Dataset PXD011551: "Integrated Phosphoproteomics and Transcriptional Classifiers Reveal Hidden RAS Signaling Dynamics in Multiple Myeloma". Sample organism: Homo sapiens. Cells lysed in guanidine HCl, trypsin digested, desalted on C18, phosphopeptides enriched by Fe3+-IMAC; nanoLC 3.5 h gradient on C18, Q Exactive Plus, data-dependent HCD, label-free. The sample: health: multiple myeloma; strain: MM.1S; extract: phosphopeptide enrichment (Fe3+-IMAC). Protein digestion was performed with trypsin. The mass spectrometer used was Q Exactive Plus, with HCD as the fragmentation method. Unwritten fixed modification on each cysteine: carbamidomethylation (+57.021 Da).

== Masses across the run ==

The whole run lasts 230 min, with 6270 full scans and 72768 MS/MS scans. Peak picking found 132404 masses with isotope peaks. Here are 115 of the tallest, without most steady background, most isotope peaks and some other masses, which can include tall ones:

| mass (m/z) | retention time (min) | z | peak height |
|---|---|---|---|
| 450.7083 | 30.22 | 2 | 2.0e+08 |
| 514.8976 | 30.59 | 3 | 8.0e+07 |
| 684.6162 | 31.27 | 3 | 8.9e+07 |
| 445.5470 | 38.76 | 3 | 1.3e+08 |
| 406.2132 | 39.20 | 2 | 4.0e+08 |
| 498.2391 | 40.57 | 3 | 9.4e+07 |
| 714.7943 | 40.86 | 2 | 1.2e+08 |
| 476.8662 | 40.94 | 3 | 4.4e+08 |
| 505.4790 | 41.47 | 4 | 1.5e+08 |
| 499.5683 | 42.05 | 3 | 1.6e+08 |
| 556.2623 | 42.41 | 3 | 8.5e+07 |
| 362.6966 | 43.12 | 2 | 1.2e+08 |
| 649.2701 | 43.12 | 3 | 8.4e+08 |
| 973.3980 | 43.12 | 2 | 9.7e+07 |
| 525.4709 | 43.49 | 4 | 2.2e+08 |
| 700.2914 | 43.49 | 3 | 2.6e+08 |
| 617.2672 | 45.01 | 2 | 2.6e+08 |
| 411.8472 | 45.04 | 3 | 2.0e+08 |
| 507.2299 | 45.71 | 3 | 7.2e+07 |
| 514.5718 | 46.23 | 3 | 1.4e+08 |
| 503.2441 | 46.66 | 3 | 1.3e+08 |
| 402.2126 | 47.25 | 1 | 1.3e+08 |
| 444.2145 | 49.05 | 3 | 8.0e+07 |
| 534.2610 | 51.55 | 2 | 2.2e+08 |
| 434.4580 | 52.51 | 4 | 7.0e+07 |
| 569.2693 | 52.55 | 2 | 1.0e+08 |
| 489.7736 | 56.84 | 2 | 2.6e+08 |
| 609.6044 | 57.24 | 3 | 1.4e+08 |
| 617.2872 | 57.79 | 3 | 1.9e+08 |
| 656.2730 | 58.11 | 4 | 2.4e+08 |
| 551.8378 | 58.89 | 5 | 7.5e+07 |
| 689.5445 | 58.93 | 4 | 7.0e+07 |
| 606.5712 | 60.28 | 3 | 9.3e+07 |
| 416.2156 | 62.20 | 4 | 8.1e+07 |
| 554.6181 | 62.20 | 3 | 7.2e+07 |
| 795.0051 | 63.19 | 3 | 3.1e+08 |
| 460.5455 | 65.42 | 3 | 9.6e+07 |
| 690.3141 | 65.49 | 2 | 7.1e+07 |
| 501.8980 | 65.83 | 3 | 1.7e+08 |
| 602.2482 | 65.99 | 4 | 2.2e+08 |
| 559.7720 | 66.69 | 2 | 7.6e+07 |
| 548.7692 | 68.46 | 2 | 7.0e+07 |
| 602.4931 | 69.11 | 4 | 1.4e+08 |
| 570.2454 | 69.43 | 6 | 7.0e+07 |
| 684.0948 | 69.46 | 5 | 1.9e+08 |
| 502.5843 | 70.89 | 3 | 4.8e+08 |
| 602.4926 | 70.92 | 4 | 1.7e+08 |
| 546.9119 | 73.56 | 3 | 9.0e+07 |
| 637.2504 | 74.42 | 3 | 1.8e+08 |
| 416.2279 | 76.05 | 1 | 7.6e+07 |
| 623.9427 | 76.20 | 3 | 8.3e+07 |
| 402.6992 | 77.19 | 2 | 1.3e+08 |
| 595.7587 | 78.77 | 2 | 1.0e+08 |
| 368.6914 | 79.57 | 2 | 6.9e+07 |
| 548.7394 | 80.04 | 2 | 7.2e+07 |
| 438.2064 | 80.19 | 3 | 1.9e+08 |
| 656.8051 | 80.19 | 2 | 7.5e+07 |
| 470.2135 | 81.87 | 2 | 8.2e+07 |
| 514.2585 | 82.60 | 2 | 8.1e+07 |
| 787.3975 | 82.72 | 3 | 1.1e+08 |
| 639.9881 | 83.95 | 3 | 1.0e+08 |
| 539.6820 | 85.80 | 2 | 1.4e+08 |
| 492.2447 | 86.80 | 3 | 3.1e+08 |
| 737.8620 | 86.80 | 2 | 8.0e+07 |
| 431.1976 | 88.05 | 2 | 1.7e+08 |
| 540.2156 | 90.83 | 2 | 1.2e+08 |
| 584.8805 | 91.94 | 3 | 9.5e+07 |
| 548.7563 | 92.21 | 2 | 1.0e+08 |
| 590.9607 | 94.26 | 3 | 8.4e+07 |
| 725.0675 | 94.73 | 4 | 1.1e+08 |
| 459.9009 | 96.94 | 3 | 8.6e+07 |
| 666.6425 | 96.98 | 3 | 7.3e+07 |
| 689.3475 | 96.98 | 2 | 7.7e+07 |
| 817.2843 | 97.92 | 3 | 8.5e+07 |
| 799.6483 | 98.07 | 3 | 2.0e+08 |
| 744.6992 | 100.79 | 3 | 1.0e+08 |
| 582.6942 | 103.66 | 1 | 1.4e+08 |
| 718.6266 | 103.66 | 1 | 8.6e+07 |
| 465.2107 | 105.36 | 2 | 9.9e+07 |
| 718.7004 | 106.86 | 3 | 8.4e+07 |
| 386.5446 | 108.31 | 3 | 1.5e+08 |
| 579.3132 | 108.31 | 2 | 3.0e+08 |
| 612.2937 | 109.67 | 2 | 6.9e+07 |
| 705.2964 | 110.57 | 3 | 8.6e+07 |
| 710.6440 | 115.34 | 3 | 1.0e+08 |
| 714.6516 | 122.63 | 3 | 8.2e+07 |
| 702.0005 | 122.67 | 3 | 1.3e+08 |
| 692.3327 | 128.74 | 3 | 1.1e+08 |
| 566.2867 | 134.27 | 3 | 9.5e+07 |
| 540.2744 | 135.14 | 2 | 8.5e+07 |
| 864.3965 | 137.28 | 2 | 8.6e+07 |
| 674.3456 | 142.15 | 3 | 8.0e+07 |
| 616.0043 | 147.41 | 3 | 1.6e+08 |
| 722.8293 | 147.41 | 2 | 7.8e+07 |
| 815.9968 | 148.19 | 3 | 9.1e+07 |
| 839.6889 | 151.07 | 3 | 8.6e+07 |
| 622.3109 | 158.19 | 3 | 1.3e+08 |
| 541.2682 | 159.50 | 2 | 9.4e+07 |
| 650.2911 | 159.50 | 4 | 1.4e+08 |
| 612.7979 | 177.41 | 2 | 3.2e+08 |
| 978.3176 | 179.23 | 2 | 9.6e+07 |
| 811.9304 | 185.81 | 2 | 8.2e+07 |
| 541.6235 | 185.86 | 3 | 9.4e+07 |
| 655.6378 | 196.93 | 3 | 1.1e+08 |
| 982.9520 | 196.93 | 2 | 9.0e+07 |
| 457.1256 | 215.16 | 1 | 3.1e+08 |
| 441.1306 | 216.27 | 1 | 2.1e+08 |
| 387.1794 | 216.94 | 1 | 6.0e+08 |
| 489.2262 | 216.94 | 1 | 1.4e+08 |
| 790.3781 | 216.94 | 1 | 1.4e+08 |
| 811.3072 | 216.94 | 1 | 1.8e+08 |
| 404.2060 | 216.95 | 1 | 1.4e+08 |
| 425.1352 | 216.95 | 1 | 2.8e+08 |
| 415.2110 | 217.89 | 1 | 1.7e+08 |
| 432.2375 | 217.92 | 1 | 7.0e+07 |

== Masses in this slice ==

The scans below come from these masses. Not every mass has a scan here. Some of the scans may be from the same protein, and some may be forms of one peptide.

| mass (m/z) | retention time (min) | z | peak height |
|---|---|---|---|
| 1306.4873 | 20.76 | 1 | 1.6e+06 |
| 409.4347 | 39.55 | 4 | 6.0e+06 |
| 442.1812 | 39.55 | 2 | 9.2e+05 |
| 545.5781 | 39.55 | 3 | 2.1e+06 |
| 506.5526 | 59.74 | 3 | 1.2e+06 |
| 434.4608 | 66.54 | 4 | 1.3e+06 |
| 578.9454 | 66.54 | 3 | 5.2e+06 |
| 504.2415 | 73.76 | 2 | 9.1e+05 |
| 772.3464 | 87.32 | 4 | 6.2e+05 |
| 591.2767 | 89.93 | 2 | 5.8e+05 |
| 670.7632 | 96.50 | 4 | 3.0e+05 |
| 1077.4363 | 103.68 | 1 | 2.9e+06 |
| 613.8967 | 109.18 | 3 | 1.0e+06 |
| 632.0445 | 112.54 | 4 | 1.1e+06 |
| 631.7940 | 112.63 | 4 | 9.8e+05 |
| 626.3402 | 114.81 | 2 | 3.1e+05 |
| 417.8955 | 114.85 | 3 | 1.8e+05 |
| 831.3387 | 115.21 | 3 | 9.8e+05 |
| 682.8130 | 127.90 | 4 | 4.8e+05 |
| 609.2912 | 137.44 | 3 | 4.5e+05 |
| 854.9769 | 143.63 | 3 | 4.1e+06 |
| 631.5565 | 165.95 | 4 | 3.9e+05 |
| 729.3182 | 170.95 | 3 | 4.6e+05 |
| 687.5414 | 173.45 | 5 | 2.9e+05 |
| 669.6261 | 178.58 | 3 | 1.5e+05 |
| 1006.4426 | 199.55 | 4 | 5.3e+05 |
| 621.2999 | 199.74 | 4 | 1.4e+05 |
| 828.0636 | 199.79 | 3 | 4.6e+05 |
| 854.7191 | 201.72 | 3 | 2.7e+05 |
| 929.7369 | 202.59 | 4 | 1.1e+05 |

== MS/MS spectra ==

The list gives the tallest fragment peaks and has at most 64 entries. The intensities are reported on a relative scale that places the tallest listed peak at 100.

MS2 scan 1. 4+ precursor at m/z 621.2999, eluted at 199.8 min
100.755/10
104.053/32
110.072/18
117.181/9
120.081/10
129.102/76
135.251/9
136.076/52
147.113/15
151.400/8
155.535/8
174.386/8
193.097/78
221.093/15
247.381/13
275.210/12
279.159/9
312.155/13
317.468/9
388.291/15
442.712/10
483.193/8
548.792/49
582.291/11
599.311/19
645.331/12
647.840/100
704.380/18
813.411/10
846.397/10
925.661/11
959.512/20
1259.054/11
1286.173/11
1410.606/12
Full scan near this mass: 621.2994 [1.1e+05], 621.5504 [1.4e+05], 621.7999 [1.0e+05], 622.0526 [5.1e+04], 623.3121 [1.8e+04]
Peptide call: GYLT[+79.9663]DLNSMIPTHGGDINDIKK 85%; GYLTDLNS[+79.9663]MIPTHGGDINDIKK 10%
Source protein: Pre-mRNA-processing factor 6 (PRPF6, O94906)
Fragment ions under the best match: {"imm M": 104.05, "imm H": 110.07, "y1-H2O": 129.10, "imm Y": 136.08, "y1": 147.11, "a2": 193.10, "b2": 221.09, "y2": 275.21, "y3": 388.29, "y10 2+": 548.79, "y11 2+": 599.31, "b6-H3PO4": 645.33, "y12 2+": 647.84, "y13 2+": 704.38, "y15 2+": 813.41, "b8-H3PO4": 846.40, "y9": 959.51}

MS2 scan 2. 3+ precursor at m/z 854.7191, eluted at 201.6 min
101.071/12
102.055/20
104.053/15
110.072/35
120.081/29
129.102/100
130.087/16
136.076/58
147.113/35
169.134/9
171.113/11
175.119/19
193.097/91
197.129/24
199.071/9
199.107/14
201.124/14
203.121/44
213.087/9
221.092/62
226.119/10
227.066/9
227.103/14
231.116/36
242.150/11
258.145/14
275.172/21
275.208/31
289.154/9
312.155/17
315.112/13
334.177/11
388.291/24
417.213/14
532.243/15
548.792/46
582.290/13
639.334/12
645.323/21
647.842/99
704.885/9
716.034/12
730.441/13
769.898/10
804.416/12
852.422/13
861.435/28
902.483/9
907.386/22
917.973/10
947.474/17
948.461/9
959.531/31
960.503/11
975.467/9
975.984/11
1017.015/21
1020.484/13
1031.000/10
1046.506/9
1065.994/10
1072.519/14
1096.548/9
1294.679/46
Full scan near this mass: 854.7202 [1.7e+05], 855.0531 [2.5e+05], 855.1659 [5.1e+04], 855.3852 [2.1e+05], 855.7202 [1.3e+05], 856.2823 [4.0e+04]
Relative to scan 1, the neutral mass is about 79.96 Da heavier. The peaks in common include scan 1's b2, y1, y2, y3, y10 2+ and y12 2+.
Peptide call: GYLT[+79.9663]DLNS[+79.9663]MIPTHGGDINDIKK 99%
Source protein: Pre-mRNA-processing factor 6 (PRPF6, O94906)
Fragment ions: {"imm M": 104.05, "imm H": 110.07, "y1-H2O": 129.10, "y1-NH3": 130.09, "imm Y": 136.08, "y1": 147.11, "int PT-CO": 171.11, "a2": 193.10, "int PT": 199.11, "b2": 221.09, "y2": 275.21, "b3": 334.18, "y3": 388.29, "b4-H3PO4": 417.21, "b5-H3PO4": 532.24, "y10 2+": 548.79, "y12-NH3 2+": 639.33, "b6-H3PO4": 645.32, "y12 2+": 647.84, "y6": 730.44, "y14 2+": 769.90, "y15-H3PO4 2+": 804.42, "y16-H3PO4 2+": 861.44, "y8": 902.48, "y17-H3PO4 2+": 917.97, "y19-H3PO4 2+": 1065.99, "y12": 1294.68}

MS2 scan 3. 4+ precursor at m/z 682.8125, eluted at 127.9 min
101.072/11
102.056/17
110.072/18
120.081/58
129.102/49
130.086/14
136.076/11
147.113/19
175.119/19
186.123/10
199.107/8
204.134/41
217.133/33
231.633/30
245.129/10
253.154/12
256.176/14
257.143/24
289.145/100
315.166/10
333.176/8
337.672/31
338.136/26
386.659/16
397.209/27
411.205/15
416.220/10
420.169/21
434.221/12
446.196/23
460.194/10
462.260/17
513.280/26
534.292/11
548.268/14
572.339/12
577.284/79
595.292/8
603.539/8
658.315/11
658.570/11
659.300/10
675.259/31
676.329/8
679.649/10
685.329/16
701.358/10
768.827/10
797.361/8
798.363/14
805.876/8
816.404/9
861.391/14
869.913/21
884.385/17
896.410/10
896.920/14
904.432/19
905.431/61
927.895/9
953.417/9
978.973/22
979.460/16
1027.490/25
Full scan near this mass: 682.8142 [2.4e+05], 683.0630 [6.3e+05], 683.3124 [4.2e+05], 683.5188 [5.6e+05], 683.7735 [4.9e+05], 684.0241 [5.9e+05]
Peptide call: RVS[+79.9663]HDPFAQQRPYENFQNTEGK 99%
Source protein: Receptor-interacting serine/threonine-protein kinase 1 (RIPK1, Q13546)
Fragment ions: {"imm Q": 101.07, "imm E": 102.06, "imm H": 110.07, "b2-NH3 2+": 120.08, "y1-H2O": 129.10, "y1-NH3": 130.09, "imm Y": 136.08, "y1": 147.11, "y2-H2O": 186.12, "y2": 204.13, "int PF-CO": 217.13, "b4-H3PO4 2+": 231.63, "int PF": 245.13, "b2": 256.18, "b5-H3PO4 2+": 289.15, "y3-H2O": 315.17, "y3": 333.18, "b6-H3PO4 2+": 337.67, "b5 2+": 338.14, "b6 2+": 386.66, "b7-H3PO4 2+": 411.21, "y4-H2O": 416.22, "y4": 434.22, "b7 2+": 460.19, "b4-H3PO4": 462.26, "y5": 548.27, "b5-H3PO4": 577.28, "precursor-H3PO4 4+": 658.32, "precursor-H3PO4 4+ isotope": 658.57, "y6-NH3": 659.30, "b5": 675.26, "y6": 676.33, "y17 3+": 685.33, "b12-H3PO4 2+": 701.36, "y13-NH3 2+": 797.36, "y13 2+": 805.88, "b21 3+": 861.39, "y14 2+": 869.91, "b14 2+": 896.41, "y15-NH3 2+": 896.92, "b15-H3PO4 2+": 904.43, "y15 2+": 905.43, "b15 2+": 953.42, "y16 2+": 978.97, "y17 2+": 1027.49}

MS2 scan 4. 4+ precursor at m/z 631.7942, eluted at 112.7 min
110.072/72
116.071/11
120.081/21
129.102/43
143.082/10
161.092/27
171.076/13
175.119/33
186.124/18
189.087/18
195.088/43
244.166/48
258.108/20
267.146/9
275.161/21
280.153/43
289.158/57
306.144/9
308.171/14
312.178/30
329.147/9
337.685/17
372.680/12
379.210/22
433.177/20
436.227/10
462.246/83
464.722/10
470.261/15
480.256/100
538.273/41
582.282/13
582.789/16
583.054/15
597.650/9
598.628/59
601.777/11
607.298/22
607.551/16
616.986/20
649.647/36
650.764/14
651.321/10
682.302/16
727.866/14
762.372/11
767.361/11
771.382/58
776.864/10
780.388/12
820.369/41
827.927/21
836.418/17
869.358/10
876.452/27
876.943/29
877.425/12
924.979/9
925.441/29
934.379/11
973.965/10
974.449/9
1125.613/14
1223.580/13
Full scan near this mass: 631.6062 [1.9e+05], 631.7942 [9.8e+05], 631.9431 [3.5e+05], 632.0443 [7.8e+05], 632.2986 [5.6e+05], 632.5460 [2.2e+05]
Peptide call: HGLATPPLSSTLRS[+79.9663]PSHS[+79.9663]PEHR 50%; HGLATPPLSS[+79.9663]TLRSPSHS[+79.9663]PEHR 20%; HGLATPPLSST[+79.9663]LRSPSHS[+79.9663]PEHR 10%; HGLATPPLS[+79.9663]STLRSPSHS[+79.9663]PEHR 5%
Source protein: Centrosomal protein of 135 kDa (CEP135, Q66GS9)
Fragment ions under the best match: {"imm H": 110.07, "int ST-CO": 161.09, "int ST-H2O": 171.08, "y1": 175.12, "int ST": 189.09, "b2": 195.09, "b6-H2O 2+": 280.15, "b6 2+": 289.16, "b3": 308.17, "y2": 312.18, "b7 2+": 337.69, "y6-H3PO4 2+": 372.68, "b4": 379.21, "b5-H2O": 462.25, "y8-H3PO4 2+": 464.72, "b5": 480.26, "y4": 538.27, "b17 3+": 607.30, "y17 3+": 682.30, "y14-H3PO4 2+": 820.37, "y14 2+": 869.36, "y16-H3PO4 2+": 925.44, "y17-H3PO4 2+": 973.97}

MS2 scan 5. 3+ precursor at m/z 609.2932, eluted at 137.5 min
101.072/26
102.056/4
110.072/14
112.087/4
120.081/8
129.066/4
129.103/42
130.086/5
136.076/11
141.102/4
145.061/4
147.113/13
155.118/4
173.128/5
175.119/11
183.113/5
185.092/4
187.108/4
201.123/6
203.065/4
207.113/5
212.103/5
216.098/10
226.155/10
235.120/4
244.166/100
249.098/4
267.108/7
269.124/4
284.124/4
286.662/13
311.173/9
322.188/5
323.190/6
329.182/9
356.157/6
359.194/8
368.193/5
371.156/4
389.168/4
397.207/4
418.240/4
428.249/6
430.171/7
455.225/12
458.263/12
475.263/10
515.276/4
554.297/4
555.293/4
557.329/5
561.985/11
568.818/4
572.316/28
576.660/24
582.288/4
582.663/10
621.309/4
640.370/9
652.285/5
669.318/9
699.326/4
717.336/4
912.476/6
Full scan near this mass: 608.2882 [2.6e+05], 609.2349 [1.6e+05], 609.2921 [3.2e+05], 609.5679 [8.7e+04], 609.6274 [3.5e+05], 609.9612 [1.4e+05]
Peptide call: LSQVSDSVS[+79.9663]GQTVVDPK 60%; LSQVSDSVSGQT[+79.9663]VVDPK 35%
Source protein: Pre-mRNA-processing factor 6 (PRPF6, O94906)
Fragment ions under the best match: {"imm Q": 101.07, "y1-H2O": 129.10, "y1-NH3": 130.09, "y1": 147.11, "a2": 173.13, "b2-H2O": 183.11, "b2": 201.12, "y2-H2O": 226.16, "y2": 244.17, "b3-H2O": 311.17, "b3": 329.18, "y3": 359.19, "int VSDS": 389.17, "b4": 428.25, "y4": 458.26, "b5": 515.28, "y5": 557.33, "y6-H2O": 640.37, "b7-H2O": 699.33, "b7": 717.34, "y9-H3PO4": 912.48}

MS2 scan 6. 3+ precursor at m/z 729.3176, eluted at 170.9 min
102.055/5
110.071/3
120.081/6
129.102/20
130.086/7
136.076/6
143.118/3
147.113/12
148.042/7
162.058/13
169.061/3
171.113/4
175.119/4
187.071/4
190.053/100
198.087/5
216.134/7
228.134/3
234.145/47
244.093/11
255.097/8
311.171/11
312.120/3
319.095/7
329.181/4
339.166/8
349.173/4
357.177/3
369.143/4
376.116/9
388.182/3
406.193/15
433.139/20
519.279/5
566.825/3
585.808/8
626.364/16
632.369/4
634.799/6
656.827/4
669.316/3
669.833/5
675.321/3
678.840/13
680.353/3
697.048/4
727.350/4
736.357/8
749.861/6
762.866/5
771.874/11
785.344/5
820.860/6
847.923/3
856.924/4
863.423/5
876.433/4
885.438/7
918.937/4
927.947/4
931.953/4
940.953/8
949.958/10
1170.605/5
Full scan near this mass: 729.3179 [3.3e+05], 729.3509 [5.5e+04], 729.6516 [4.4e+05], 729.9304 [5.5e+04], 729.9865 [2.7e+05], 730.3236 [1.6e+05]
Peptide call: [+42.0106]-M[+15.9949]EGGLADGEPDRTS[+79.9663]LLGDSK 70%; [+42.0106]-M[+15.9949]EGGLADGEPDRT[+79.9663]SLLGDSK 30%
Source protein: Oxysterol-binding protein-related protein 8 (OSBPL8, Q9BZF1)
Fragment ions under the best match: {"imm E": 102.06, "y1-H2O": 129.10, "y1-NH3": 130.09, "int GL-CO": 143.12, "y1": 147.11, "a1": 162.06, "int EG-H2O": 169.06, "int GL": 171.11, "int EG": 187.07, "b1": 190.05, "y2-H2O": 216.13, "int GGL": 228.13, "y2": 234.15, "int EGG": 244.09, "b2-CH4SO": 255.10, "b3-CH4SO": 312.12, "b2": 319.10, "y3": 349.17, "int EGGL": 357.18, "b4-CH4SO": 369.14, "b3": 376.12, "y4-H2O": 388.18, "y4": 406.19, "b4": 433.14, "y5": 519.28, "y11-H3PO4 2+": 585.81, "y6": 632.37, "y11 2+": 634.80, "y13-H3PO4 2+": 678.84, "y14-H3PO4 2+": 736.36, "y15-H3PO4 2+": 771.87, "y14 2+": 785.34, "y15 2+": 820.86, "y17-H3PO4 2+": 856.92, "y18-H3PO4 2+": 885.44, "y19-H3PO4 2+": 949.96, "y11-H3PO4": 1170.61}

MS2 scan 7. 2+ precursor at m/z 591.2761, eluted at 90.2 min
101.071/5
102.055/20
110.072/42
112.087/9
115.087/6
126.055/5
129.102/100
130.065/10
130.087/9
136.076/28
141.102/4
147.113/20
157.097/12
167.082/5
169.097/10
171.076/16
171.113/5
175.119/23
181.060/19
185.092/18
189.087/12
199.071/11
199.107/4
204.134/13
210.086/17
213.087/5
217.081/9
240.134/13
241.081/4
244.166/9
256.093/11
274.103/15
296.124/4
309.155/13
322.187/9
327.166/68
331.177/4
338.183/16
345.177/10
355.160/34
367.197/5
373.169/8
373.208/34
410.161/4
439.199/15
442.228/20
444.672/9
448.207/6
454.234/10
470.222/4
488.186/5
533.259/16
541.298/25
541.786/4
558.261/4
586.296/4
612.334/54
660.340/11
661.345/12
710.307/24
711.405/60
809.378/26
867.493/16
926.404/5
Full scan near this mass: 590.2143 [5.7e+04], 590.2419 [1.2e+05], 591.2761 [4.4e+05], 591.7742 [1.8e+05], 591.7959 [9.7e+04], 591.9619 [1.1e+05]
Peptide call: ESGVVAVS[+79.9663]PEK 99%
Source protein: Msx2-interacting protein (SPEN, Q96T58)
Fragment ions: {"a1": 102.06, "y1-H2O": 129.10, "y1-NH3": 130.09, "y1": 147.11, "int GV": 157.10, "int VA": 171.11, "a2": 189.09, "b2-H2O": 199.07, "b2": 217.08, "b3-H2O": 256.09, "b3": 274.10, "a4": 345.18, "b4-H2O": 355.16, "b4": 373.17, "y3": 373.21, "y4-H3PO4": 442.23, "b5-H2O": 454.23, "y5-H3PO4": 541.30, "y6-H3PO4": 612.33, "y6": 710.31, "y7-H3PO4": 711.41, "y7": 809.38, "y9-H3PO4": 867.49}

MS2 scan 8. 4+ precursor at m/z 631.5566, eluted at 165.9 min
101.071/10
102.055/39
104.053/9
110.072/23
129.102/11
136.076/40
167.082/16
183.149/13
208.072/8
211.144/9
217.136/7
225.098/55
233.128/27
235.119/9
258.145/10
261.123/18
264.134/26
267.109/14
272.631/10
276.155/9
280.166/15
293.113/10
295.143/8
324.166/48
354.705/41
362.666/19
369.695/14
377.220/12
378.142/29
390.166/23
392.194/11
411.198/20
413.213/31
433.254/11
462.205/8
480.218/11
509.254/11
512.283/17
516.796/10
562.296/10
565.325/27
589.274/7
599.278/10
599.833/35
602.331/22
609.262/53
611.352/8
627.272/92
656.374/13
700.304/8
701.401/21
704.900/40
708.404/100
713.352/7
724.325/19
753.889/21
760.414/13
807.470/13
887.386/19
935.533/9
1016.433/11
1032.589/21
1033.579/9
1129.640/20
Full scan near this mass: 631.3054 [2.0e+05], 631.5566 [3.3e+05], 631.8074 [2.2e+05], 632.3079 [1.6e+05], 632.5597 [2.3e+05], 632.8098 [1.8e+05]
Peptide call: SHVSSEPYEPIS[+79.9663]PPQVPVVHEK picked at isotope +1 90%
Source protein: Nuclear receptor corepressor 1 (NCOR1, O75376)
Fragment ions: {"imm Q": 101.07, "imm E": 102.06, "imm H": 110.07, "y1-H2O": 129.10, "imm Y": 136.08, "int PI-CO": 183.15, "int PI": 211.14, "b2": 225.10, "int PY-CO": 233.13, "y2-H2O": 258.15, "int PY": 261.12, "int HE": 267.11, "y2": 276.16, "int YE": 293.11, "b3": 324.17, "y6 2+": 354.71, "b7 2+": 362.67, "y10 3+": 377.22, "int PIS[+79.9663]": 378.14, "int EPY": 390.17, "b4": 411.20, "y3": 413.21, "int PVVH": 433.25, "b5-H2O": 480.22, "y4": 512.28, "y9 2+": 516.80, "int PVVHE": 562.30, "y10 2+": 565.33, "a6": 599.28, "y11-H3PO4 2+": 599.83, "b6-H2O": 609.26, "y5": 611.35, "b6": 627.27, "y12-H3PO4 2+": 656.37, "int PIS[+79.9663]PPQ": 700.30, "y13-H3PO4 2+": 704.90, "y6": 708.40, "b7": 724.33, "y13 2+": 753.89, "y7": 807.47, "b8": 887.39, "y8": 935.53, "b9": 1016.43, "y9": 1032.59, "y10": 1129.64}

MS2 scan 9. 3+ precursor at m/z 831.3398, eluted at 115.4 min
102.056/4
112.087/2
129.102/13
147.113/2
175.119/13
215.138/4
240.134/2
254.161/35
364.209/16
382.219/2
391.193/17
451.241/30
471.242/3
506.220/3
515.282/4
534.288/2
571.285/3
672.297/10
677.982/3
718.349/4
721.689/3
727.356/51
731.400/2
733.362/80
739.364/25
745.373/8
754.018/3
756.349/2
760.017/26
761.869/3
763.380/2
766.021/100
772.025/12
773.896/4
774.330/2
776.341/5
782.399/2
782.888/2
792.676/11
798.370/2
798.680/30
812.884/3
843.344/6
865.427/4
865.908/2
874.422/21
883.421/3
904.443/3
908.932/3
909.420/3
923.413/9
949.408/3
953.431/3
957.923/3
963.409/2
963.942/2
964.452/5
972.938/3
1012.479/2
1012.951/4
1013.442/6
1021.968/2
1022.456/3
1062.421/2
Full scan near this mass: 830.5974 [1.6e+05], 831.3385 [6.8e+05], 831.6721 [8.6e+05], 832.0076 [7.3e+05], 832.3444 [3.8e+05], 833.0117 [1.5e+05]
Peptide call: RPQS[+79.9663]PGAS[+79.9663]PSQAERLPS[+79.9663]DSER 98%
Source protein: Msx2-interacting protein (SPEN, Q96T58)
Fragment ions: {"imm E": 102.06, "imm R-NH3": 112.09, "y1": 175.12, "b2": 254.16, "b3-H2O": 364.21, "b3": 382.22, "y3": 391.19, "b4-H3PO4": 451.24, "y8-H3PO4 2+": 471.24, "y4": 506.22, "y10-H3PO4 2+": 571.29, "y6-H3PO4": 672.30, "y13-H3PO4 2+": 727.36, "b7": 774.33, "y13 2+": 776.34, "precursor-H3PO4 3+": 798.68, "b15-H3PO4 2+": 812.88, "b8-H3PO4": 843.34, "y17-H3PO4 2+": 923.41}

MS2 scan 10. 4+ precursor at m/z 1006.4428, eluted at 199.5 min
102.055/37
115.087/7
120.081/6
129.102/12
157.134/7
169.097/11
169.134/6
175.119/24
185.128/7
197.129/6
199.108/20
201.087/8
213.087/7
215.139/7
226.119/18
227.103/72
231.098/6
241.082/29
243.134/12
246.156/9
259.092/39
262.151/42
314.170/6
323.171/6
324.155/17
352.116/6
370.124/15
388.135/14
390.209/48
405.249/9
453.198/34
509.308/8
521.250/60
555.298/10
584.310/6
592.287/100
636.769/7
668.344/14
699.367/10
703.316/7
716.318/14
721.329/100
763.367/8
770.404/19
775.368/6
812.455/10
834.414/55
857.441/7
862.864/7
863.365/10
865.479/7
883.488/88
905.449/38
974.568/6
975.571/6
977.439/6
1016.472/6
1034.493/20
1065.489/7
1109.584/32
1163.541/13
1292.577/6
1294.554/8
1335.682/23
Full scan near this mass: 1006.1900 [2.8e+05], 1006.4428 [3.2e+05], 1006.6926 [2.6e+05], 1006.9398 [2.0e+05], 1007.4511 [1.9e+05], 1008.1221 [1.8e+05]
Peptide call: APSKVTDALPEPEPPGAMAAS[+79.9663]EDEEEEEEALEAMQSR picked at isotope +2 90%
Source protein: Charged multivesicular body protein 3 (CHMP3, Q9Y3E7)
Fragment ions: {"imm E": 102.06, "int AL-CO": 157.13, "b2": 169.10, "y1": 175.12, "int AL": 185.13, "int PE-CO": 199.11, "int EA": 201.09, "int LE-CO": 215.14, "int PGA": 226.12, "int PE": 227.10, "int EE-CO": 231.10, "int EE-H2O": 241.08, "int LE": 243.13, "int EE": 259.09, "y2": 262.15, "int EAL": 314.17, "int PPGA": 323.17, "int PEP": 324.16, "int EEE-H2O": 370.12, "int EEE": 388.14, "y3": 390.21, "int PEPE": 453.20, "y4": 521.25, "b11 2+": 555.30, "y5": 592.29, "b13 2+": 668.34, "b7": 699.37, "y6-H2O": 703.32, "y6": 721.33, "b8": 770.40, "y7": 834.41, "b9-H2O": 865.48, "b9": 883.49, "y8": 905.45, "y9": 1034.49, "b11": 1109.58, "y10": 1163.54, "y11": 1292.58, "b13": 1335.68}

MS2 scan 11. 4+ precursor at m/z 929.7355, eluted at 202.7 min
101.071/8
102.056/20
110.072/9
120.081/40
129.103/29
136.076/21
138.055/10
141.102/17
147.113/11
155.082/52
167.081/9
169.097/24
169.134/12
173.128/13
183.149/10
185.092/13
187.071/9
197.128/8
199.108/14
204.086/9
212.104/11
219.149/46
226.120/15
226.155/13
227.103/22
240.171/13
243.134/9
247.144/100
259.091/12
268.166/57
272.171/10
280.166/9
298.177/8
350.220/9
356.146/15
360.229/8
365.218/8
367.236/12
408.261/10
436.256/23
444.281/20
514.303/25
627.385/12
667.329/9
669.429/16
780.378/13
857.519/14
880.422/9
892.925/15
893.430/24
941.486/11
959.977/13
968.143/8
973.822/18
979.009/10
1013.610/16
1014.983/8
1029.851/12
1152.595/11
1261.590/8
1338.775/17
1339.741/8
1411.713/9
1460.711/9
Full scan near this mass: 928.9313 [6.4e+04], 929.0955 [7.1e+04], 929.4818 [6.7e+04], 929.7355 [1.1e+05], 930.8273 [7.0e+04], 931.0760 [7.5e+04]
Peptide call: VFIPGLPAPSLTMSNTMPRPST[+79.9663]PLDGVSTPKPLSK picked at isotope +2 40%; VFIPGLPAPSLTMSNTMPRPS[+79.9663]TPLDGVSTPKPLSK picked at isotope +2 20%; VFIPGLPAPSLTMS[+79.9663]NTMPRPSTPLDGVSTPKPLSK picked at isotope +2 5%; VFIPGLPAPS[+79.9663]LTMSNTMPRPSTPLDGVSTPKPLSK picked at isotope +2 5%
Source protein: Anaphase-promoting complex subunit 1 (ANAPC1, Q9H1A4), if the peptide is right
Fragment ions under the best match: {"imm F": 120.08, "y1-H2O": 129.10, "y1": 147.11, "a2": 219.15, "b2": 247.14, "int IPG": 268.17, "int PSL-H2O": 280.17, "int PSL": 298.18, "b3": 360.23, "int PGLP": 365.22, "int PGLPA": 436.26, "y4": 444.28, "b5": 514.30, "b6": 627.39, "y6": 669.43, "y8": 857.52, "y27 3+": 973.82, "y18 2+": 979.01, "y10": 1013.61, "y29 3+": 1029.85, "y13": 1338.78, "y26 2+": 1411.71}

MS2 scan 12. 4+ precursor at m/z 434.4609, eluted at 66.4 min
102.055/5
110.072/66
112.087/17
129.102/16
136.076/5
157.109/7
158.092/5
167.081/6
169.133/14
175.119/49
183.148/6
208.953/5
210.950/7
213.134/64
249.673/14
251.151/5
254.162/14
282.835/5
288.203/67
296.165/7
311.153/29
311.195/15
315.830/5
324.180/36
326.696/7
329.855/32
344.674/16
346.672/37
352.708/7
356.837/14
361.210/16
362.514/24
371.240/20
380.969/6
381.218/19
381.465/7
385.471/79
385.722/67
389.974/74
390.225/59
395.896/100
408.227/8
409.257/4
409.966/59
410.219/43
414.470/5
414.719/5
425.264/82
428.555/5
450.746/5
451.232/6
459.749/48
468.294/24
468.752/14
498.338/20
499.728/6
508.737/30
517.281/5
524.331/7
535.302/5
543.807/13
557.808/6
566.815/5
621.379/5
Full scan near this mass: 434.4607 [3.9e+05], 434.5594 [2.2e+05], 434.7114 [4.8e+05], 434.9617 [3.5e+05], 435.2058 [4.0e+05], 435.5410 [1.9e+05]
Peptide call: RPIERS[+79.9663]QS[+79.9663]PVHLR 99%
Source protein: Msx2-interacting protein (SPEN, Q96T58)
Fragment ions: {"imm E": 102.06, "imm H": 110.07, "imm R-NH3": 112.09, "y1-H2O": 157.11, "y1-NH3": 158.09, "y1": 175.12, "y3 2+": 213.13, "b2": 254.16, "y2": 288.20, "y5 2+": 311.20, "b5 2+": 326.70, "b6-H3PO4 2+": 361.21, "precursor-H3PO4 4+": 409.97, "precursor-H3PO4 4+ isotope": 410.22, "y3": 425.26, "b8-H3PO4 2+": 508.74, "y4": 524.33, "y5": 621.38}

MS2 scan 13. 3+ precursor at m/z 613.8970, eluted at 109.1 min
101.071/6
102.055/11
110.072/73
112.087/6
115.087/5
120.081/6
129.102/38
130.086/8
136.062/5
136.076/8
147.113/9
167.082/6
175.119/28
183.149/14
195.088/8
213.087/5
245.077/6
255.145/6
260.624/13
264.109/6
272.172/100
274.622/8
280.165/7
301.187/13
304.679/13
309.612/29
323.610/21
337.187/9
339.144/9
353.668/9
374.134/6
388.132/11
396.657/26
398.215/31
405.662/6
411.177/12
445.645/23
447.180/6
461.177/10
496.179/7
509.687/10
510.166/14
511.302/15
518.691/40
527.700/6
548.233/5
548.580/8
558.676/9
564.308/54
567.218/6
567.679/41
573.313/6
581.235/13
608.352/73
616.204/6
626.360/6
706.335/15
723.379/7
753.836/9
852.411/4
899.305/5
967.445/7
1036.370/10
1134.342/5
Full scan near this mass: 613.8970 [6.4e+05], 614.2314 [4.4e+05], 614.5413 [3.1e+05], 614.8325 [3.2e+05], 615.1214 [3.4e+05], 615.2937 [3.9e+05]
Peptide call: HGS[+79.9663]FHEDEDPIGS[+79.9663]PR 99%
Source protein: Msx2-interacting protein (SPEN, Q96T58)
Fragment ions: {"imm E": 102.06, "imm H": 110.07, "imm R-NH3": 112.09, "imm F": 120.08, "y1": 175.12, "b2": 195.09, "int DP": 213.09, "int ED": 245.08, "y2-NH3": 255.15, "b3-H3PO4": 264.11, "y2": 272.17, "b5-H3PO4 2+": 274.62, "y6-H3PO4 2+": 304.68, "b5 2+": 323.61, "b6-H3PO4 2+": 339.14, "y6 2+": 353.67, "b6 2+": 388.13, "b7-H3PO4 2+": 396.66, "y4-H3PO4": 398.22, "y7 2+": 411.18, "b7 2+": 445.65, "b8-H3PO4 2+": 461.18, "b8 2+": 510.17, "y5-H3PO4": 511.30, "b9-H3PO4 2+": 518.69, "b5-H3PO4": 548.23, "b9-H2O 2+": 558.68, "b10-H3PO4 2+": 567.22, "b9 2+": 567.68, "precursor-H3PO4 3+": 581.24, "y6-H3PO4": 608.35, "b10 2+": 616.20, "y6": 706.34, "y7-H3PO4": 723.38, "y8-H3PO4": 852.41, "y9-H3PO4": 967.45, "b9-H3PO4": 1036.37, "b9": 1134.34}

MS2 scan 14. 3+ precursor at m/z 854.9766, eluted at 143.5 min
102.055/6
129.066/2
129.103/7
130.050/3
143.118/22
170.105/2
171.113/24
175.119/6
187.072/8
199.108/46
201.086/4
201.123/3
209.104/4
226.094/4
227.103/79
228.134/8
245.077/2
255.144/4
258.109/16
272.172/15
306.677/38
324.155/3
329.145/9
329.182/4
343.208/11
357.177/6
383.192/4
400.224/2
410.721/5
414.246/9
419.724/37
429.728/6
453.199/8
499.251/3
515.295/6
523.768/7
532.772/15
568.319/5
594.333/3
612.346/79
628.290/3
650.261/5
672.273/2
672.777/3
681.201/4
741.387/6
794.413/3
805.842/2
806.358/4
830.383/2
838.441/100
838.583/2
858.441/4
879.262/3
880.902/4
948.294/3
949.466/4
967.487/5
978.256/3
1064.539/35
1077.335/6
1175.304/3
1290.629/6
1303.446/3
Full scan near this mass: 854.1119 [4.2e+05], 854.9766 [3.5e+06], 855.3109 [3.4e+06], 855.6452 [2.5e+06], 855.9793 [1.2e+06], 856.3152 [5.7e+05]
Peptide call: unknown

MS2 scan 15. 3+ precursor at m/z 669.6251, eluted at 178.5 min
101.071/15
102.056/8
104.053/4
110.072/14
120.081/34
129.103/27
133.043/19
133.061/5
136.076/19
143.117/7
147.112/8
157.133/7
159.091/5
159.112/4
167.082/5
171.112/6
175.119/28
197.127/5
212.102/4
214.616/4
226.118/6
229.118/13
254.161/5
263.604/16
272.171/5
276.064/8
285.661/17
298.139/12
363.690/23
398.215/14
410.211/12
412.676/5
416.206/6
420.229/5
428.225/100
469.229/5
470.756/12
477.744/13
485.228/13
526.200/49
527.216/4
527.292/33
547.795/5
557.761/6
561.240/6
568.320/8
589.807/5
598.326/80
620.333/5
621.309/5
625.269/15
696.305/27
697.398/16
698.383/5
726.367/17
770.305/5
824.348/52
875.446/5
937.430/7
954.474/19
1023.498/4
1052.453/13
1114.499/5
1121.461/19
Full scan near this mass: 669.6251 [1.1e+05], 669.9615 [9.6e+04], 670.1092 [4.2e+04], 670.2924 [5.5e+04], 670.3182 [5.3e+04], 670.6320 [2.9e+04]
Peptide call: RMQS[+79.9663]LQLDCVAVPSS[+79.9663]R 75%; RMQS[+79.9663]LQLDCVAVPS[+79.9663]SR 25%
Source protein: Receptor-interacting serine/threonine-protein kinase 1 (RIPK1, Q13546)
Fragment ions under the best match: {"imm Q": 101.07, "imm M": 104.05, "imm C(cam)": 133.04, "int VA-CO": 143.12, "int VA": 171.11, "y1": 175.12, "int VP": 197.13, "y4-H3PO4 2+": 214.62, "int LD": 229.12, "y4 2+": 263.60, "int DC": 276.06, "b6-H3PO4 2+": 363.69, "b6 2+": 412.68, "b3": 416.21, "b7-H3PO4 2+": 420.23, "y4-H3PO4": 428.23, "b8-H3PO4 2+": 477.74, "b4-H3PO4": 485.23, "y4": 526.20, "y5-H3PO4": 527.29, "b9-H3PO4 2+": 557.76, "y6-H3PO4": 598.33, "y5": 625.27, "y6": 696.31, "y7-H3PO4": 697.40, "b6-H3PO4": 726.37, "b6": 824.35, "b7": 937.43, "b8-H3PO4": 954.47, "b8": 1052.45}

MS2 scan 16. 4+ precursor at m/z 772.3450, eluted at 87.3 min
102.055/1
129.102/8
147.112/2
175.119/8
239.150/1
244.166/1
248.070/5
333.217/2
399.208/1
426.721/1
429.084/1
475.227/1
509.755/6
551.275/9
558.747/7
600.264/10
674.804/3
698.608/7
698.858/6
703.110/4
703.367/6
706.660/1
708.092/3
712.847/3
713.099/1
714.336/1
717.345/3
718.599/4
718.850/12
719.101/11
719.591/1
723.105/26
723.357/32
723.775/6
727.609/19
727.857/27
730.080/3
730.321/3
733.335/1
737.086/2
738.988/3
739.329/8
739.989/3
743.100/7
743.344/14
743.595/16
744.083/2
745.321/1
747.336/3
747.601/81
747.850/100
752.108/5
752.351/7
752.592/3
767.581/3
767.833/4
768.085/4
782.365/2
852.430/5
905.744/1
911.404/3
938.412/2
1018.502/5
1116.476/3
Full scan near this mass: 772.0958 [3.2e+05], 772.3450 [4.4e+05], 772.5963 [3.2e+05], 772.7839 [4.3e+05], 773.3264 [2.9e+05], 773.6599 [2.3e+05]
Peptide call: unidentified

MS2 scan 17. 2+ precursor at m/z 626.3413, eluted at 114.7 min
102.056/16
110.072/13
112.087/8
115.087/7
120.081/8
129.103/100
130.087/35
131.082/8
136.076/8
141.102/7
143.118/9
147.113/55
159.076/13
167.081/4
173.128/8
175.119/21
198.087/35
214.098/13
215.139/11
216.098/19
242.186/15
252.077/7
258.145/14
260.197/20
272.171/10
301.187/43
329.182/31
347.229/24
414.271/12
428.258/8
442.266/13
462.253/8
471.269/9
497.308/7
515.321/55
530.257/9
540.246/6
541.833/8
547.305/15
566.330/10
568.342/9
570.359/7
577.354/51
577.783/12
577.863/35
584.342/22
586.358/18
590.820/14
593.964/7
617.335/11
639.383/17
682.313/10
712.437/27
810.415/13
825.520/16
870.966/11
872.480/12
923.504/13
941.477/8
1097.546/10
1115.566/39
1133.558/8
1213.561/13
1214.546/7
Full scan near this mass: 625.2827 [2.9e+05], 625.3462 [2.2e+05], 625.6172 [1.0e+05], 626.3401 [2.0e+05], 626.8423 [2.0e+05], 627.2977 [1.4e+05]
Peptide call: ASGLLKS[+79.9663]PASLK 99%
Source protein: Serine/threonine-protein kinase Nek4 (NEK4, P51957)
Fragment ions: {"y1-H2O": 129.10, "y1-NH3": 130.09, "a2": 131.08, "y1": 147.11, "b2": 159.08, "b3-H2O": 198.09, "b3": 216.10, "y2-H2O": 242.19, "int SGL": 258.15, "y2": 260.20, "a4": 301.19, "b4": 329.18, "y3": 347.23, "a5": 414.27, "b5": 442.27, "y8 2+": 462.25, "y5-H2O": 497.31, "y5": 515.32, "y11-H3PO4 2+": 541.83, "y10 2+": 547.31, "b6": 570.36, "precursor-H3PO4 2+": 577.35, "y6-H3PO4": 584.34, "y11 2+": 590.82, "precursor-H2O 2+": 617.34, "b7-H3PO4": 639.38, "y6": 682.31, "y7-H3PO4": 712.44, "y7": 810.42, "y8-H3PO4": 825.52, "y8": 923.50}

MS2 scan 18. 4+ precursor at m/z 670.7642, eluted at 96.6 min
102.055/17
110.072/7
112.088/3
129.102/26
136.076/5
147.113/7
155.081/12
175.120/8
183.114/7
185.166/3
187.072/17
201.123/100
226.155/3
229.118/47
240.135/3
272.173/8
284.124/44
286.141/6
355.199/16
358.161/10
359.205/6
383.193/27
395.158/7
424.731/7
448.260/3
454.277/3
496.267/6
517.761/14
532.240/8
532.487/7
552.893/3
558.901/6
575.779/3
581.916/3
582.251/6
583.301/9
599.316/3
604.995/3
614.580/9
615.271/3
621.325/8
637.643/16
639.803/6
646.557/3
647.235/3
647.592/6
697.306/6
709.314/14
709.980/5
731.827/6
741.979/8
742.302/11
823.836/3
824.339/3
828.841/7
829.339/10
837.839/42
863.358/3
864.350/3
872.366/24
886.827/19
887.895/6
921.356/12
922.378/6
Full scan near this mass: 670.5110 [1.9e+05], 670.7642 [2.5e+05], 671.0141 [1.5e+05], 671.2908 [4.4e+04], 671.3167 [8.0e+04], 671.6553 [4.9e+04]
Peptide call: DLEPGEVPS[+79.9663]DS[+79.9663]DEDGEHKSHSPR picked at isotope +1 99%
Source protein: Msx2-interacting protein (SPEN, Q96T58)
Fragment ions: {"imm E": 102.06, "imm H": 110.07, "imm R-NH3": 112.09, "y1": 175.12, "a2": 201.12, "b2": 229.12, "y2": 272.17, "int EPG": 284.12, "int GEV": 286.14, "b3": 358.16, "y3": 359.21, "int PGEV": 383.19, "y7 2+": 424.73, "y4": 496.27, "y9 2+": 517.76, "y5": 583.30, "y11 2+": 639.80, "y16 3+": 647.24, "y12 2+": 697.31, "y13-H3PO4 2+": 731.83, "y16-H3PO4 2+": 921.36}

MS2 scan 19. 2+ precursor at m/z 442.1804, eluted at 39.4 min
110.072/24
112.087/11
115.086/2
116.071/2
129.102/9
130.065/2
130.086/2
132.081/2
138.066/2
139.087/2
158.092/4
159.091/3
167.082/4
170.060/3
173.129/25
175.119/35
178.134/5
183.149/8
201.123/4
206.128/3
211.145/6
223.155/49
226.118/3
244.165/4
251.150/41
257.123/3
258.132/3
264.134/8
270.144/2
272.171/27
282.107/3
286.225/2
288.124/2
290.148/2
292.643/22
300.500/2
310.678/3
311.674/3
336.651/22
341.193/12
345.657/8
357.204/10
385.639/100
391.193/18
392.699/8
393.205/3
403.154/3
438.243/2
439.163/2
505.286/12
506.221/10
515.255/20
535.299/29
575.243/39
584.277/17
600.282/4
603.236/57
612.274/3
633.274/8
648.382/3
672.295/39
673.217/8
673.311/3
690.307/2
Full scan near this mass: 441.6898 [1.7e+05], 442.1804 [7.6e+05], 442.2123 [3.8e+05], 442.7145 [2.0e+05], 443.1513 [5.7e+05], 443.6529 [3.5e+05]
Against scan 9, this peptide measures about 1608.65 Da lighter. The peaks in common include scan 9's y1, y3 and y4.
Peptide call: LPS[+79.9663]DSER 99%
Source protein: Msx2-interacting protein (SPEN, Q96T58)
Fragment ions: {"imm R-NH3": 112.09, "y1-NH3": 158.09, "y1": 175.12, "a2": 183.15, "b2": 211.15, "y5-H3PO4 2+": 288.12, "y6-H3PO4 2+": 336.65, "y6 2+": 385.64, "y3": 391.19, "y4": 506.22, "y5-H3PO4": 575.24, "y6-H3PO4": 672.30, "y5": 673.22}

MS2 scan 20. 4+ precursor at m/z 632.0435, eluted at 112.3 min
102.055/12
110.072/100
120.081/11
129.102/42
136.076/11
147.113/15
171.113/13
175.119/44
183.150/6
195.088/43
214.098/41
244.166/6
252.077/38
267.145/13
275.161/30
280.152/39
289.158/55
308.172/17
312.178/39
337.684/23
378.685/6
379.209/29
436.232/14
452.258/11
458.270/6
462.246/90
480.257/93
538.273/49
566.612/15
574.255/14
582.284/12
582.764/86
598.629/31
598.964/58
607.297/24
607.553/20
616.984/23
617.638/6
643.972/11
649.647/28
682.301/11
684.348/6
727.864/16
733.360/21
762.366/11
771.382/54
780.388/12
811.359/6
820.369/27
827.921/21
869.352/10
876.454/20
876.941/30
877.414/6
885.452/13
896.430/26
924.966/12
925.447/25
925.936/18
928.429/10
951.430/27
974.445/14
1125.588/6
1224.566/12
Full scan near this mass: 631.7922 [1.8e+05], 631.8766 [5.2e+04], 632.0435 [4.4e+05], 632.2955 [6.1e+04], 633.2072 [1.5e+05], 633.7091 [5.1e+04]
Peptide call: HGLATPPLSSTLRS[+79.9663]PSHS[+79.9663]PEHR picked at isotope +1 30%; HGLATPPLSS[+79.9663]TLRSPSHS[+79.9663]PEHR picked at isotope +1 15%; HGLATPPLS[+79.9663]STLRSPSHS[+79.9663]PEHR picked at isotope +1 10%; HGLATPPLSSTLRS[+79.9663]PS[+79.9663]HSPEHR picked at isotope +1 5%
Source protein: Centrosomal protein of 135 kDa (CEP135, Q66GS9), if the peptide is right
Fragment ions under the best match: {"imm E": 102.06, "imm H": 110.07, "int GL": 171.11, "y1": 175.12, "b2": 195.09, "b6-H2O 2+": 280.15, "b6 2+": 289.16, "b3": 308.17, "y2": 312.18, "b7 2+": 337.68, "b4": 379.21, "int STLR": 458.27, "b5-H2O": 462.25, "b5": 480.26, "y4": 538.27, "b17 3+": 607.30, "y17 3+": 682.30, "y14-H3PO4 2+": 820.37, "y14 2+": 869.35, "y16-H3PO4 2+": 925.45, "y8-H3PO4": 928.43}

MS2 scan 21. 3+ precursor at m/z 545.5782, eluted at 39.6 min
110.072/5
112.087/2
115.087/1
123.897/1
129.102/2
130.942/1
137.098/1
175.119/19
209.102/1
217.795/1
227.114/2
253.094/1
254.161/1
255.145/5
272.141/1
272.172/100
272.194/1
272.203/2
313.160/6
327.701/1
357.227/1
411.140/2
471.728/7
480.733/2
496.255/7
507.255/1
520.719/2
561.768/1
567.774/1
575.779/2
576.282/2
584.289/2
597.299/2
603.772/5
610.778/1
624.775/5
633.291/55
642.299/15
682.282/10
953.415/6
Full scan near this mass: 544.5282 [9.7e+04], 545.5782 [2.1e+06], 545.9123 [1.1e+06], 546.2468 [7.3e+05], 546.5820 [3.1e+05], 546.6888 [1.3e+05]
Peptide call: SRS[+79.9663]PNRFDAHDPR 95%
Source protein: Msx2-interacting protein (SPEN, Q96T58)
Fragment ions: {"imm H": 110.07, "imm R-NH3": 112.09, "y1": 175.12, "int AH": 209.10, "b2-NH3": 227.11, "int HD": 253.09, "y2-H2O": 254.16, "y2-NH3": 255.15, "y2": 272.17, "b3-H3PO4": 313.16, "b3": 411.14, "b8-H3PO4 2+": 471.73, "y8 2+": 507.26, "b8 2+": 520.72, "b10-H3PO4 2+": 575.78, "b10-H3PO4 2+ isotope": 576.28, "b10 2+": 624.78, "b11-H3PO4 2+": 633.29, "b11 2+": 682.28}

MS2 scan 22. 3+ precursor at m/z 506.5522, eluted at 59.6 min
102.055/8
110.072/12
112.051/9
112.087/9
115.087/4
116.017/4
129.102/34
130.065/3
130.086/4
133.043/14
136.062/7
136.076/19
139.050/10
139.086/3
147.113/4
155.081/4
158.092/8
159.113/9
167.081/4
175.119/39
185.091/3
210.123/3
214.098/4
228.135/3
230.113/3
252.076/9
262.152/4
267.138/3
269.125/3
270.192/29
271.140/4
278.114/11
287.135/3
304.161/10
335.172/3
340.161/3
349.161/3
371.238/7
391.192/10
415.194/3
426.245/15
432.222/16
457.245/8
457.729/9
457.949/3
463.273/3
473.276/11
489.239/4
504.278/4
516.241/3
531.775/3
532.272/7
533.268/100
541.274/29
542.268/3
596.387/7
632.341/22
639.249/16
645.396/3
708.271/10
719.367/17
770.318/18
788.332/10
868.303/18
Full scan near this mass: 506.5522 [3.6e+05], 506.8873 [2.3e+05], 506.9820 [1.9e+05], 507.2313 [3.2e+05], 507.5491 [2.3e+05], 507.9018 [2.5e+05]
Peptide call: RLS[+79.9663]SDCSVTQER 60%; RLSS[+79.9663]DCSVTQER 40%
Source protein: Serine/threonine-protein kinase Nek4 (NEK4, P51957)
Fragment ions under the best match: {"imm E": 102.06, "imm R-NH3": 112.09, "imm C(cam)": 133.04, "y1-NH3": 158.09, "y1": 175.12, "int TQ": 230.11, "y4 2+": 267.14, "b2": 270.19, "b5-H3PO4 2+": 271.14, "y2-NH3": 287.14, "y2": 304.16, "y3-NH3": 415.19, "b4-H3PO4": 426.25, "y3": 432.22, "y4-NH3": 516.24, "y4": 533.27, "b5-H3PO4": 541.27, "y5": 632.34, "b5": 639.25, "y6": 719.37, "b7-H3PO4": 788.33, "b7-H2O": 868.30}

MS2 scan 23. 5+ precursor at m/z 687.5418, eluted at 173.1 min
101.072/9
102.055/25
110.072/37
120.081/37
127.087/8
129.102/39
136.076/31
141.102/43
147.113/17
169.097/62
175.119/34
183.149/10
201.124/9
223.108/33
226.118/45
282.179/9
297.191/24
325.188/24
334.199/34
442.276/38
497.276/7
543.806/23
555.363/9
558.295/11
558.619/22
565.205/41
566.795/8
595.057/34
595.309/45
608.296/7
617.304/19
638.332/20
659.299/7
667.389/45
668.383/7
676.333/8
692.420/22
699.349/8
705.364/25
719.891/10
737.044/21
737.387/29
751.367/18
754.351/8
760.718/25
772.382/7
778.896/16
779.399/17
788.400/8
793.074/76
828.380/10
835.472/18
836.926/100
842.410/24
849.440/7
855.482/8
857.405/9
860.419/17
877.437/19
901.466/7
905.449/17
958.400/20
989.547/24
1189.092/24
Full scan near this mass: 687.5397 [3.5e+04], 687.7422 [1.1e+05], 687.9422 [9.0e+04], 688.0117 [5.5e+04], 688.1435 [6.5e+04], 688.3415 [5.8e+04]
Peptide call: AST[+79.9663]PQPAPAGVPALASQHPPEEEVHYHLPVAR 65%; AS[+79.9663]TPQPAPAGVPALASQHPPEEEVHYHLPVAR 25%
Source protein: Msx2-interacting protein (SPEN, Q96T58)
Fragment ions under the best match: {"imm Q": 101.07, "imm E": 102.06, "imm H": 110.07, "imm Y": 136.08, "y1": 175.12, "int PAG": 226.12, "int PAL": 282.18, "int PAGV": 325.19, "y4": 442.28, "y5": 555.36, "y14 3+": 558.30, "b5": 565.21, "y6": 692.42, "y18 3+": 699.35, "y19 3+": 737.04, "y20 3+": 760.72, "y13-H2O 2+": 779.40, "y13 2+": 788.40, "y21 3+": 793.07, "y14 2+": 836.93, "y7": 855.48, "y15 2+": 905.45, "b10": 958.40, "y21 2+": 1189.09}

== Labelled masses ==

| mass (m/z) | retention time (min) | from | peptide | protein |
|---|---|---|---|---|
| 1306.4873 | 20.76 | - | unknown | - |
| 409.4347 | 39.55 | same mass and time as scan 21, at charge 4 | SRS[+79.9663]PNRFDAHDPR | SPEN |
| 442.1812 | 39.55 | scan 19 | LPS[+79.9663]DSER | SPEN |
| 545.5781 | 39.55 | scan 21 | SRS[+79.9663]PNRFDAHDPR | SPEN |
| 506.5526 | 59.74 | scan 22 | RLS[+79.9663]SDCSVTQER (site uncertain) | NEK4 |
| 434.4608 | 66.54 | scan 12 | RPIERS[+79.9663]QS[+79.9663]PVHLR | SPEN |
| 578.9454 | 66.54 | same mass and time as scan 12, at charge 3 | RPIERS[+79.9663]QS[+79.9663]PVHLR | SPEN |
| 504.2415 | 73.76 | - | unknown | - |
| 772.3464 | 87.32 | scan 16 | unknown | - |
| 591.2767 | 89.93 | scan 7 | ESGVVAVS[+79.9663]PEK | SPEN |
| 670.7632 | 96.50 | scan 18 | DLEPGEVPS[+79.9663]DS[+79.9663]DEDGEHKSHSPR picked at isotope +1 | SPEN |
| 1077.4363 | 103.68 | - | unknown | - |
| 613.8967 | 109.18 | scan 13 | HGS[+79.9663]FHEDEDPIGS[+79.9663]PR | SPEN |
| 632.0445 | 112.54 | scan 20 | HGLATPPLSSTLRS[+79.9663]PSHS[+79.9663]PEHR picked at isotope +1 (only a guess) | CEP135, if the peptide is right |
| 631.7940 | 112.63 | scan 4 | HGLATPPLSSTLRS[+79.9663]PSHS[+79.9663]PEHR (site uncertain) | CEP135 |
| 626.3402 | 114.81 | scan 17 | ASGLLKS[+79.9663]PASLK | NEK4 |
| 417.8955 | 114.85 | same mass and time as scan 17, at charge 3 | ASGLLKS[+79.9663]PASLK | NEK4 |
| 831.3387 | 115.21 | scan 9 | RPQS[+79.9663]PGAS[+79.9663]PSQAERLPS[+79.9663]DSER | SPEN |
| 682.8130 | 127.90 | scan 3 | RVS[+79.9663]HDPFAQQRPYENFQNTEGK | RIPK1 |
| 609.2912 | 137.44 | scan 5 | LSQVSDSVS[+79.9663]GQTVVDPK (site uncertain) | PRPF6 |
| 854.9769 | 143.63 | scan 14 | unknown | - |
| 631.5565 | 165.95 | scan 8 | SHVSSEPYEPIS[+79.9663]PPQVPVVHEK picked at isotope +1 | NCOR1 |
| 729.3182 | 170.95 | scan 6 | [+42.0106]-M[+15.9949]EGGLADGEPDRTS[+79.9663]LLGDSK (site uncertain) | OSBPL8 |
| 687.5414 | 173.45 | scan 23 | AST[+79.9663]PQPAPAGVPALASQHPPEEEVHYHLPVAR (site uncertain) | SPEN |
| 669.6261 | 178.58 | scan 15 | RMQS[+79.9663]LQLDCVAVPSS[+79.9663]R (site uncertain) | RIPK1 |
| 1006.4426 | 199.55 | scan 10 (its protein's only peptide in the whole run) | APSKVTDALPEPEPPGAMAAS[+79.9663]EDEEEEEEALEAMQSR picked at isotope +2 | CHMP3 (rests on one peptide) |
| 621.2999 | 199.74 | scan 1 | GYLT[+79.9663]DLNSMIPTHGGDINDIKK (site uncertain) | PRPF6 |
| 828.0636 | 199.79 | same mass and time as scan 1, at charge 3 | GYLT[+79.9663]DLNSMIPTHGGDINDIKK (site uncertain) | PRPF6 |
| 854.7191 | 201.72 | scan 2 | GYLT[+79.9663]DLNS[+79.9663]MIPTHGGDINDIKK | PRPF6 |
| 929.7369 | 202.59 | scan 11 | VFIPGLPAPSLTMSNTMPRPST[+79.9663]PLDGVSTPKPLSK picked at isotope +2 (only a guess) | ANAPC1, if the peptide is right |

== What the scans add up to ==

- Scans 1, 2 and 5: 2 peptides of Pre-mRNA-processing factor 6 (PRPF6, O94906). These scans cover residues 255-293 of its 941 residues.
- Scans 3 and 15: 2 peptides of Receptor-interacting serine/threonine-protein kinase 1 (RIPK1, Q13546). These scans cover residues 317-332 and 414-435 of its 671 residues.
- Scans 7, 9, 12, 13, 18, 19, 21 and 23: 8 peptides of Msx2-interacting protein (SPEN, Q96T58). These scans cover residues 188-200, 720-753, 1266-1280, 1372-1394, 2113-2123 and 3137-3168 of its 3664 residues.
- Scans 17 and 22: 2 peptides of Serine/threonine-protein kinase Nek4 (NEK4, P51957). These scans cover residues 334-345 and 659-670 of its 841 residues.